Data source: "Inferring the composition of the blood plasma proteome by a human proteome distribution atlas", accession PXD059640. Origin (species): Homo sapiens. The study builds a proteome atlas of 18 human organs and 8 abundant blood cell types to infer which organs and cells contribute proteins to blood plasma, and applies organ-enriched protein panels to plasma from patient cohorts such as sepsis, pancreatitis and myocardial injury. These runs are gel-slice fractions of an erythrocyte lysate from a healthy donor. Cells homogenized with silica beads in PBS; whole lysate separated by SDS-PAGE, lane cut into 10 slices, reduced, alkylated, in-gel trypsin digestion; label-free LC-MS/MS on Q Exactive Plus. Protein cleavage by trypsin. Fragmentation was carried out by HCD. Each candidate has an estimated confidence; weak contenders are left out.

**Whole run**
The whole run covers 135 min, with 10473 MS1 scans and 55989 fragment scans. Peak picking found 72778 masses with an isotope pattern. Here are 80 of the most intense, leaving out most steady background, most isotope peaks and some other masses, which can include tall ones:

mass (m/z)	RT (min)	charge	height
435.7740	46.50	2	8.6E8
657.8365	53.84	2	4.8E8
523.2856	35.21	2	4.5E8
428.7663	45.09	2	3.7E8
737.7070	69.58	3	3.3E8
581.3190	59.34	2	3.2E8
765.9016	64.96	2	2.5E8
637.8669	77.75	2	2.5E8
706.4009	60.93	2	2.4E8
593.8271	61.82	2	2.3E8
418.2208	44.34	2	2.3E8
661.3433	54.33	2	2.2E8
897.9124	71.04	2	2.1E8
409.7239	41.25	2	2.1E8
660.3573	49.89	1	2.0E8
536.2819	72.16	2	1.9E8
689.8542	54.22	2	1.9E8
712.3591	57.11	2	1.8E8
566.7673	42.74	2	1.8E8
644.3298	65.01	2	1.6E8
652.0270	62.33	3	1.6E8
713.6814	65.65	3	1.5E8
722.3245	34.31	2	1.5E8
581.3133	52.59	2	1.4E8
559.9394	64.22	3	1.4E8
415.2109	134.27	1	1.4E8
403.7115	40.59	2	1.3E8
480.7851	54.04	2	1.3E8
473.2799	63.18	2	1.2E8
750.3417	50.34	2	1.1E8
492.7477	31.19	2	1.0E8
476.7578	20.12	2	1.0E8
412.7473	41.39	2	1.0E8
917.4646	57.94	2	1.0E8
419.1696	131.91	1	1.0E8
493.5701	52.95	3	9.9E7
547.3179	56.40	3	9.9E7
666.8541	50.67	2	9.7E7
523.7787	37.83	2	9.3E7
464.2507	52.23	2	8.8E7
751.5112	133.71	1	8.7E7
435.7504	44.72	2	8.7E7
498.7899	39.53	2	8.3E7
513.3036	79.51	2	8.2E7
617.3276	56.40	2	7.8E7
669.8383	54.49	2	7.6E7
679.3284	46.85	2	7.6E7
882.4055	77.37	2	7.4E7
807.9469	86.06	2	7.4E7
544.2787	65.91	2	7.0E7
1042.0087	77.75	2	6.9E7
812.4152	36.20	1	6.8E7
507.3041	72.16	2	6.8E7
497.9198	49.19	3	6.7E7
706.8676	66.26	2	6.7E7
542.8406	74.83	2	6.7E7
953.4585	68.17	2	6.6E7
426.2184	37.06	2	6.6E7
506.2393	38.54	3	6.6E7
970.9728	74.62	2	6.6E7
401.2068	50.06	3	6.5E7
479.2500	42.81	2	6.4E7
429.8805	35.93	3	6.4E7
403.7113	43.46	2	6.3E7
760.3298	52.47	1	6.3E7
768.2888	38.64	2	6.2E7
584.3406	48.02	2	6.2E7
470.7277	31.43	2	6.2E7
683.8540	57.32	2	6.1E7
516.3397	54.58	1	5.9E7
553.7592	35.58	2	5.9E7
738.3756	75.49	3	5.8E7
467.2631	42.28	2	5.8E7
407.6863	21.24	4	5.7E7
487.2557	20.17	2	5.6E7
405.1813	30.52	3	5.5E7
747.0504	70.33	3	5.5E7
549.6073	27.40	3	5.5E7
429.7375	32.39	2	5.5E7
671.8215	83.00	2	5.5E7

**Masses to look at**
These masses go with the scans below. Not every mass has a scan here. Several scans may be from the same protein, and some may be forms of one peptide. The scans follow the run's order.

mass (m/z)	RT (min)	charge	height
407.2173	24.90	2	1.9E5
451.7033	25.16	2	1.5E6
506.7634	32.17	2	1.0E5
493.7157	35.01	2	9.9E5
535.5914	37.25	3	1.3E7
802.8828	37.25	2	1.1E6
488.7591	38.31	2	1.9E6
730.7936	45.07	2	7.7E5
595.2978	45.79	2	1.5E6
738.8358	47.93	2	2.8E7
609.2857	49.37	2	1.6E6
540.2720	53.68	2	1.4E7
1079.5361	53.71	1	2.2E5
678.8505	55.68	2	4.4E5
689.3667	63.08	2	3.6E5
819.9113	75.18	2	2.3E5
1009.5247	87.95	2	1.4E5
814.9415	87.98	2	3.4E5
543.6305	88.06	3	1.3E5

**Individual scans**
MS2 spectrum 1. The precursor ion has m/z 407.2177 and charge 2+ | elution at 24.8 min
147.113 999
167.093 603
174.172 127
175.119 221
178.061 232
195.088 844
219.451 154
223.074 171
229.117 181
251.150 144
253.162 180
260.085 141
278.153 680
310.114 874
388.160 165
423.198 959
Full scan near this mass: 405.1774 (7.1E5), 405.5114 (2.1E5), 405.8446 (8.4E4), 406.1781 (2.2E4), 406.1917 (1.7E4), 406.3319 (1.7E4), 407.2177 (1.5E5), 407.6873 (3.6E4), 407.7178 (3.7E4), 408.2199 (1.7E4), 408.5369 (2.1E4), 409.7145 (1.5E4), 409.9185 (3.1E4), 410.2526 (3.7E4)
Peptide call: GHDLIMK [very strong]
Source protein: DnaJ homolog subfamily A member 4 (DNAJA4, Q8WW22)
Peak labels:
ion	m/z
y1	147.113
a2	167.093
b2	195.088
internal-DL	229.117
y2	278.153
b3	310.114
b4	423.198

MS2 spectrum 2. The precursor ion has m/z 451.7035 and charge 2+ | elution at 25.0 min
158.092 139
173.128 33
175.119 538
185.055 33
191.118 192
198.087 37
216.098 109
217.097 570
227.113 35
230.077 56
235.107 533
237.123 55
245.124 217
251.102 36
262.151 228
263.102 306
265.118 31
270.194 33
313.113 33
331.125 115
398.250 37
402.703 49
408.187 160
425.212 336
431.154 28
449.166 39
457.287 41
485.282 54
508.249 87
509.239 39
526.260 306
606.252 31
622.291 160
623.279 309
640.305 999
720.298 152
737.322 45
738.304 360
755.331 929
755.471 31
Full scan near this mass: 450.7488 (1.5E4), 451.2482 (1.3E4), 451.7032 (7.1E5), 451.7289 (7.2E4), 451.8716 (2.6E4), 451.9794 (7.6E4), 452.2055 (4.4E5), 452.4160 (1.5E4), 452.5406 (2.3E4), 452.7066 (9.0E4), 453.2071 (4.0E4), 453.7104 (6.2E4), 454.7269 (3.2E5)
Peptide call: FDNTYSR [very strong]
Source protein: SEC14-like protein 4 (SEC14L4, Q9UDX3)
Peak labels:
ion	m/z
y1-NH3	158.092
y1	175.119
internal-NT-H2O	198.087
internal-NT	216.098
internal-DN	230.077
a2	235.107
internal-TY-CO	237.123
y2-NH3	245.124
internal-YS	251.102
y2	262.151
b2	263.102
internal-TY	265.118
internal-DNT-H2O	313.113
internal-DNT	331.125
y3-NH3	408.187
y3	425.212
y4-H2O	508.249
y4-NH3	509.239
y4	526.260
y5-H2O	622.291
y5-NH3	623.279
y5	640.305
y6-H2O	737.322
y6-NH3	738.304
y6	755.331

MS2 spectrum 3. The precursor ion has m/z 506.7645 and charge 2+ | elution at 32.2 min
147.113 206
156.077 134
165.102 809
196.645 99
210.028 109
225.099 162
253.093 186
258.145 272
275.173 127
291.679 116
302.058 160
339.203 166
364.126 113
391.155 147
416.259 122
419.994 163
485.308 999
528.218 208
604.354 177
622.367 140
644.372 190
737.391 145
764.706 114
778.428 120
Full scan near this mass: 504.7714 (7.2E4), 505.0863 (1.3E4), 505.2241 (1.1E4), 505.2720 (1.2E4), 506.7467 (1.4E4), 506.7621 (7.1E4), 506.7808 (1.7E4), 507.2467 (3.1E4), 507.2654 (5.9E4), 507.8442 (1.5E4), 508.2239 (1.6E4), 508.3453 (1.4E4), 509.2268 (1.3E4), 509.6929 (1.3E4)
Peptide call: FQDHPLQK [very strong]
Source protein: Band 3 anion transport protein (SLC4A1, P02730)
Peak labels:
ion	m/z
y1	147.113
internal-DH-CO	225.099
internal-DH	253.093
y2-NH3	258.145
y2	275.173
internal-PLQ	339.203
b3	391.155
y4	485.308
b4	528.218
y5	622.367
y6	737.391

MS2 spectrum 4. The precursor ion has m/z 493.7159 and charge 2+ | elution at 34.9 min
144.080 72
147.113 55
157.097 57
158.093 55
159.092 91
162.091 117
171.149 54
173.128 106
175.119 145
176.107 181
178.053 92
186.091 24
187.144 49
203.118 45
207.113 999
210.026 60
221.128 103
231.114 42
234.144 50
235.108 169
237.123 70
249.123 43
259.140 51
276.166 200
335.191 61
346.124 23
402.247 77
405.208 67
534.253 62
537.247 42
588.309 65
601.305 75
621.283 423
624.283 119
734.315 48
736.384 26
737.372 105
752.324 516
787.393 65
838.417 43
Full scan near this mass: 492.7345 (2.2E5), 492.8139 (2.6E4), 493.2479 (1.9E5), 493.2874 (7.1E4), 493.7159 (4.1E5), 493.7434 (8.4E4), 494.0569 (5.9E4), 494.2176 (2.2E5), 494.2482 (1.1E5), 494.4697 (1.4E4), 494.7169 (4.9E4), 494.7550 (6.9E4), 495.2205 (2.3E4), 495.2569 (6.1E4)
Peptide call: SFMSEETR [very strong]
Source protein: SEC14-like protein 4 (SEC14L4, Q9UDX3)
Peak labels:
ion	m/z
y1-NH3	158.093
y1	175.119
a2	207.113
b2	235.108
y2-NH3	259.140
y2	276.166
internal-SEE	346.124
y3	405.208
y4	534.253
y5	621.283
y6-H2O	734.315
y6	752.324

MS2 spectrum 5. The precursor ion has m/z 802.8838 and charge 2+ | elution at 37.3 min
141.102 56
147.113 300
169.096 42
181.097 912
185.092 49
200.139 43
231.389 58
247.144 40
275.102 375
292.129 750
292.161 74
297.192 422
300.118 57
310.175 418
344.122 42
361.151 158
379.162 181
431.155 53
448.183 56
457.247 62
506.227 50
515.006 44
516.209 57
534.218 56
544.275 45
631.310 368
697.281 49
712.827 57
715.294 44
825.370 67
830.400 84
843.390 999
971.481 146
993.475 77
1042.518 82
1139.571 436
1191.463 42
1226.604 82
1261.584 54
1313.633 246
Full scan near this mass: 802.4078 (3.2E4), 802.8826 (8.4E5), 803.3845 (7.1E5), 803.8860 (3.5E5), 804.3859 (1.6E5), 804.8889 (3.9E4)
Peptide call: YQSSPAKPDSSFYK [very strong]
Source protein: Band 3 anion transport protein (SLC4A1, P02730)
Peak labels:
ion	m/z
internal-PA-CO	141.102
y1	147.113
internal-PA	169.096
internal-SP	185.092
internal-AK	200.139
b2-NH3	275.102
b2	292.129
internal-PAK	297.192
internal-PDS	300.118
y2	310.175
b3-H2O	361.151
b3	379.162
b4-H2O	448.183
y3	457.247
internal-PDSSF	534.218
y4	544.275
y5	631.310
internal-PDSSFY	697.281
y7-H2O	825.370
y7	843.390
y8	971.481
y9	1042.518
y10	1139.571
y11	1226.604
y12	1313.633

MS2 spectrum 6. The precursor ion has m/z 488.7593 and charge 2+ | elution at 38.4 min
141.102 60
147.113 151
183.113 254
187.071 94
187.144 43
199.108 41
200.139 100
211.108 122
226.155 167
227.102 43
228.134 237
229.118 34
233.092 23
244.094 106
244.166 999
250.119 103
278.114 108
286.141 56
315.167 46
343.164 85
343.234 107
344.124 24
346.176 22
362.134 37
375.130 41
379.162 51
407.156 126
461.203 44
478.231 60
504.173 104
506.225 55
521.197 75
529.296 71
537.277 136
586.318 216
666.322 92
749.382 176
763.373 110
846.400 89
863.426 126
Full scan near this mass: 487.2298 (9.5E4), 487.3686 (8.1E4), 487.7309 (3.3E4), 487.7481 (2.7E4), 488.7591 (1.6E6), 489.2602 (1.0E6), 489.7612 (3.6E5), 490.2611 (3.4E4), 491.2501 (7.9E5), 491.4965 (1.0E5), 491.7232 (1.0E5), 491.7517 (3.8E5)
Peptide call: INYGGEVPK [very strong]
Source protein: SEC14-like protein 4 (SEC14L4, Q9UDX3) (or a close relative)
Peak labels:
ion	m/z
y1	147.113
internal-GE	187.071
a2	200.139
b2-NH3	211.108
y2-H2O	226.155
b2	228.134
internal-EV	229.118
internal-GGE	244.094
y2	244.166
internal-NY-CO	250.119
internal-NY	278.114
internal-GEV	286.141
internal-GGEV	343.164
y3	343.234
internal-YGGE	407.156
y5	529.296
y6	586.318
y7	749.382
y8-NH3	846.400
y8	863.426

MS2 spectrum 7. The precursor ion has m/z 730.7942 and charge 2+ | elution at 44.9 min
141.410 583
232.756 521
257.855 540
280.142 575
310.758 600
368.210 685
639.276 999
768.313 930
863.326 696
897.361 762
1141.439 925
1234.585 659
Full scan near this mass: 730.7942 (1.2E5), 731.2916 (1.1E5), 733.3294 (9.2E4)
Peptide call: ATFDEEEGRDEY [strong]
Source protein: Band 3 anion transport protein (SLC4A1, P02730)
Peak labels:
ion	m/z
y5	639.276
y6	768.313
y7	897.361
y9	1141.439

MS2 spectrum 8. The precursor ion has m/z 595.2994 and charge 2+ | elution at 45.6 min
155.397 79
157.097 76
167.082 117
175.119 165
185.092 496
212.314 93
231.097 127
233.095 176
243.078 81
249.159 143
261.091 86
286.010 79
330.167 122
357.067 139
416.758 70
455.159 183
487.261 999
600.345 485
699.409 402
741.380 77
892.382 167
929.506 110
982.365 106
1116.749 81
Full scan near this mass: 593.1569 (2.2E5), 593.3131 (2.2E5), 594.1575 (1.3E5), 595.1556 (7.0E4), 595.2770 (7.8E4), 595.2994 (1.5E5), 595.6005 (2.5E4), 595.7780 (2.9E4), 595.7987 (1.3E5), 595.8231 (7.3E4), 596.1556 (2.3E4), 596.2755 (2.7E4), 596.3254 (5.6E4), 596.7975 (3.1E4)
Peptide call: EMTEVLPSQR [very strong]
Source protein: SEC14-like protein 4 (SEC14L4, Q9UDX3) (or a close relative)
Peak labels:
ion	m/z
internal-PS-CO	157.097
internal-PS-H2O	167.082
y1	175.119
internal-PS	185.092
internal-TE	231.097
a2	233.095
b2-H2O	243.078
b2	261.091
internal-TEV	330.167
y4	487.261
y5	600.345
y6	699.409
y8	929.506

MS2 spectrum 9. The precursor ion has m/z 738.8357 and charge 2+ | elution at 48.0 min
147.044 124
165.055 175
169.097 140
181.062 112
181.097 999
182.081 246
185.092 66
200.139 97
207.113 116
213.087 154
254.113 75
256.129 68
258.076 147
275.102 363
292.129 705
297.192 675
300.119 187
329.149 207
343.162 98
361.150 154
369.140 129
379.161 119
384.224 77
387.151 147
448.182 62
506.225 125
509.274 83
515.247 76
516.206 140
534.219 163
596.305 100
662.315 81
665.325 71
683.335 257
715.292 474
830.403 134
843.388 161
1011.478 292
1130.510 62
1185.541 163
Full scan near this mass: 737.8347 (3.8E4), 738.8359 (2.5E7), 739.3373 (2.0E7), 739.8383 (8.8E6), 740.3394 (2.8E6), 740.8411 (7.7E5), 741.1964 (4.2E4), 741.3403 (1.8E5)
Against scan 5, the neutral mass is about 128.10 Da lighter. Recurring here: scan 5's b2 and b3. Shifted by that mass: scan 5's y2 to 182.081 (y1 here), y3 to 329.149 (y2 here), y7 to 715.292 (y6 here), y8 to 843.388 (y7 here), y10 to 1011.478 (y9 here).
Peptide call: YQSSPAKPDSSFY [very strong]
Source protein: Band 3 anion transport protein (SLC4A1, P02730)
Peak labels:
ion	m/z
y1	182.081
internal-SPA	256.129
b2-NH3	275.102
b2	292.129
internal-PAK	297.192
internal-PDS	300.119
y2	329.149
internal-SSPA	343.162
b3-H2O	361.150
b3	379.161
internal-SPAK	384.224
internal-PDSS	387.151
b4-H2O	448.182
internal-PAKPD	509.274
internal-PDSSF	534.219
internal-PAKPDS	596.305
y6	715.292
y7	843.388
y9	1011.478
b11-H2O	1130.510
y11	1185.541

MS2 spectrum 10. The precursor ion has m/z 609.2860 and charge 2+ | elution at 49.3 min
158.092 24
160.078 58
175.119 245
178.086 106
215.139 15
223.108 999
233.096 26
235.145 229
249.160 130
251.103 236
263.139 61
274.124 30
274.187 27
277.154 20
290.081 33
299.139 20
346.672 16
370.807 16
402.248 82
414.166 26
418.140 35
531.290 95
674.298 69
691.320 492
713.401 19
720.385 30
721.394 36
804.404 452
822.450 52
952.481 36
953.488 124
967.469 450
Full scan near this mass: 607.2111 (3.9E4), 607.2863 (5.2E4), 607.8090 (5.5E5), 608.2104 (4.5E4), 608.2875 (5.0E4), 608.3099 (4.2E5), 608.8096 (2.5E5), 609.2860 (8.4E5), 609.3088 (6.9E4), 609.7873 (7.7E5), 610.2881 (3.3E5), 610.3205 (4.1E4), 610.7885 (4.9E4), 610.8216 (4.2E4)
Peptide call: SYYLC[Carbamidomethyl]EQVR [very strong]
Source protein: SEC14-like protein 4 (SEC14L4, Q9UDX3)
Peak labels:
ion	m/z
y1-NH3	158.092
y1	175.119
a2	223.108
b2-H2O	233.096
internal-YL-CO	249.160
b2	251.103
internal-LC[Carbamidomethyl]	274.124
y2	274.187
internal-YL	277.154
internal-C[Carbamidomethyl]E	290.081
y3	402.248
b3	414.166
internal-C[Carbamidomethyl]EQ	418.140
y4	531.290
y5-NH3	674.298
y5	691.320
y6	804.404
y7	967.469

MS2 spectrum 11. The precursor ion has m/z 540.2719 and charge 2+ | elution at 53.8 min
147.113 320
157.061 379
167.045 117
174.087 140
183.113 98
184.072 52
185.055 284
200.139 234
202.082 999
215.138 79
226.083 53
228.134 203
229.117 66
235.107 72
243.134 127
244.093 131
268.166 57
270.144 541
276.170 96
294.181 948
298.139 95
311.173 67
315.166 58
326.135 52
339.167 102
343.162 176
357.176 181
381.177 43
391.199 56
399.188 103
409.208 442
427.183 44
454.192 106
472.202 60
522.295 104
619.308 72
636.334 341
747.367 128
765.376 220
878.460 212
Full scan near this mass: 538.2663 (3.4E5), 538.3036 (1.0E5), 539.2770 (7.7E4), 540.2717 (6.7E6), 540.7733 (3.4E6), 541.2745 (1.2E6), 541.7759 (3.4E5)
Peptide call: SNLENIDFK [very strong]
Source protein: Adenylosuccinate lyase (ADSL, P30566)
Peak labels:
ion	m/z
y1	147.113
a2	174.087
b2-H2O	184.072
b2-NH3	185.055
internal-NL-CO	200.139
b2	202.082
internal-LE-CO	215.138
internal-EN-H2O	226.083
internal-NL	228.134
internal-ID	229.117
internal-LE	243.134
internal-EN	244.093
y2-H2O	276.170
y2	294.181
b3-NH3	298.139
b3	315.166
internal-NLE-H2O	339.167
internal-NID	343.162
internal-NLE	357.176
y3-H2O	391.199
y3	409.208
b4-NH3	427.183
internal-ENID	472.202
y4	522.295
y5-NH3	619.308
y5	636.334
y6-H2O	747.367
y6	765.376
y7	878.460

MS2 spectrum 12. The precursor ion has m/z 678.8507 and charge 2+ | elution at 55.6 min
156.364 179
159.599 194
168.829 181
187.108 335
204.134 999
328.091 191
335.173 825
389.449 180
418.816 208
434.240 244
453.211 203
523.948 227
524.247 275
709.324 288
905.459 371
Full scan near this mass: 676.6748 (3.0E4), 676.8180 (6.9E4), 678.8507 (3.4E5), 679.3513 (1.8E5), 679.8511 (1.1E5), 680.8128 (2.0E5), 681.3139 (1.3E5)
Peptide call: [Formyl]-SVTHANALTVMGK [weak]; SVT[Formyl]HANALTVMGK [very weak]
Localization is not certain.
Source protein: Band 3 anion transport protein (SLC4A1, P02730)
Peak labels (top candidate):
ion	m/z
a2	187.108
y2	204.134
y3	335.173
y4	434.240
b4	453.211
b5	524.247
b7	709.324
b9-H2O	905.459

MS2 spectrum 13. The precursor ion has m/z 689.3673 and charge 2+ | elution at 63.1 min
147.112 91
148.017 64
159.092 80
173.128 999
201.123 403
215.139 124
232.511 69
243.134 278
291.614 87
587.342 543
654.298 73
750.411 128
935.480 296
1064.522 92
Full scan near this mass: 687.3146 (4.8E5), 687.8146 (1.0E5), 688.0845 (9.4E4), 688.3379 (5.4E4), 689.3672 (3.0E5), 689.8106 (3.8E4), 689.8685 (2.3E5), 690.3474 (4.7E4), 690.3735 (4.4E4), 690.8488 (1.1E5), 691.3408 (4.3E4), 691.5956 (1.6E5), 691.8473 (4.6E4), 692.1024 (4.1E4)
Peptide call: SILEANYPETLK [very strong]
Source protein: SEC14-like protein 4 (SEC14L4, Q9UDX3)
Peak labels:
ion	m/z
y1	147.112
a2	173.128
b2	201.123
internal-TL	215.139
internal-LE	243.134
y5	587.342
y6	750.411
y8	935.480
y9	1064.522

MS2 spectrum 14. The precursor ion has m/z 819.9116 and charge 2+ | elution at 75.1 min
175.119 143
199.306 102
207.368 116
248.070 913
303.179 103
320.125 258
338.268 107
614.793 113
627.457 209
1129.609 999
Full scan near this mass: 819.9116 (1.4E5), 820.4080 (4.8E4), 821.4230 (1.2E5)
Peptide call: SC[Carbamidomethyl]YVGDNTDLIILR [strong]
Source protein: Adenylosuccinate lyase (ADSL, P30566)
Peak labels:
ion	m/z
y1	175.119
b2	248.070
y5	627.457
y10	1129.609

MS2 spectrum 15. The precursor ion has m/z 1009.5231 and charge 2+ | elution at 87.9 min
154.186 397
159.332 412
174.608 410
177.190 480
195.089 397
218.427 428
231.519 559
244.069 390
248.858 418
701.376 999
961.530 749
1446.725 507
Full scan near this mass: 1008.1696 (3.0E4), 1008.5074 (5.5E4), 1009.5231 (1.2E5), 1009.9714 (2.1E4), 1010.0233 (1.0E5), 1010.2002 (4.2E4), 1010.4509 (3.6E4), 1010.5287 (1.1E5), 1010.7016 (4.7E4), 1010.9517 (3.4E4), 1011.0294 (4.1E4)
Peptide call: GSSLQVENEILFPGC[Carbamidomethyl]VLR [weak]
Source protein: SEC14-like protein 4 (SEC14L4, Q9UDX3) (or a close relative), if the peptide is right
Peak labels:
ion	m/z
y6	701.376
y8	961.530
y12	1446.725

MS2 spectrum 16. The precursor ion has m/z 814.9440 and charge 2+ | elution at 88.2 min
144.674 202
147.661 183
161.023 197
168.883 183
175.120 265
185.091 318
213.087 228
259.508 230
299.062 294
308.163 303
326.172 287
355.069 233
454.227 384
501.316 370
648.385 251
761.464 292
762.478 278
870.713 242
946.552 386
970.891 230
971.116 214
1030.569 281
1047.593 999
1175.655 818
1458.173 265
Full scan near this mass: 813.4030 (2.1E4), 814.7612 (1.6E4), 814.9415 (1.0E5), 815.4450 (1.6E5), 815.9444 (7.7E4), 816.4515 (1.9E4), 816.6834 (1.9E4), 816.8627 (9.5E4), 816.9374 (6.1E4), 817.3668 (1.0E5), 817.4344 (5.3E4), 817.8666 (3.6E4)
Peptide call: DPLQQTGQLFGGLVR [very strong]
Source protein: Band 3 anion transport protein (SLC4A1, P02730)
Peak labels:
ion	m/z
y1	175.120
a2	185.091
b2	213.087
b3-H2O	308.163
b3	326.172
b4	454.227
y5	501.316
y6	648.385
y7	761.464
y9	946.552
y10-NH3	1030.569
y10	1047.593
y11	1175.655

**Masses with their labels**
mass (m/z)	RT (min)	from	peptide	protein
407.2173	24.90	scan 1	GHDLIMK	DNAJA4
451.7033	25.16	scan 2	FDNTYSR	SEC14L4
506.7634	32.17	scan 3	FQDHPLQK	SLC4A1
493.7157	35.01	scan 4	SFMSEETR	SEC14L4
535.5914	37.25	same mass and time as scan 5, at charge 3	YQSSPAKPDSSFYK	SLC4A1
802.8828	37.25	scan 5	YQSSPAKPDSSFYK	SLC4A1
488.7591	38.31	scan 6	INYGGEVPK	SEC14L4 (or a close relative)
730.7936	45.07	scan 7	ATFDEEEGRDEY	SLC4A1
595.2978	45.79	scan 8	EMTEVLPSQR	SEC14L4 (or a close relative)
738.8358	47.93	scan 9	YQSSPAKPDSSFY	SLC4A1
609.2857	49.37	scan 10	SYYLC[Carbamidomethyl]EQVR	SEC14L4
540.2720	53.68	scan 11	SNLENIDFK	ADSL
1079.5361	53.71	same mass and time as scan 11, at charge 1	SNLENIDFK	ADSL
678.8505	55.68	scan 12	[Formyl]-SVTHANALTVMGK (site uncertain)	SLC4A1
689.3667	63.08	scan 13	SILEANYPETLK	SEC14L4
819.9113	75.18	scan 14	SC[Carbamidomethyl]YVGDNTDLIILR	ADSL
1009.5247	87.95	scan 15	GSSLQVENEILFPGC[Carbamidomethyl]VLR (uncertain)	SEC14L4 (or a close relative), if the peptide is right
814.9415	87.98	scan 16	DPLQQTGQLFGGLVR	SLC4A1
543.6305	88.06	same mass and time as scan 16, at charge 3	DPLQQTGQLFGGLVR	SLC4A1

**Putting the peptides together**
- Scans 2, 4, 6, 8, 10 and 13: 6 peptides of SEC14-like protein 4 (SEC14L4, Q9UDX3). These scans cover residues 176-187, 207-214, 258-275, 332-341 and 365-371 of its 406 residues. 2 of the peptides could also come from a close relative. Scan 15 may belong here too.
- Scans 3, 5, 7, 9, 12 and 16: 6 peptides of Band 3 anion transport protein (SLC4A1, P02730). These scans cover residues 347-360, 370-384, 544-551, 731-743 and 893-904 of its 911 residues.
- Scans 11 and 14: 2 peptides of Adenylosuccinate lyase (ADSL, P30566). These scans cover residues 67-75 and 112-125 of its 484 residues.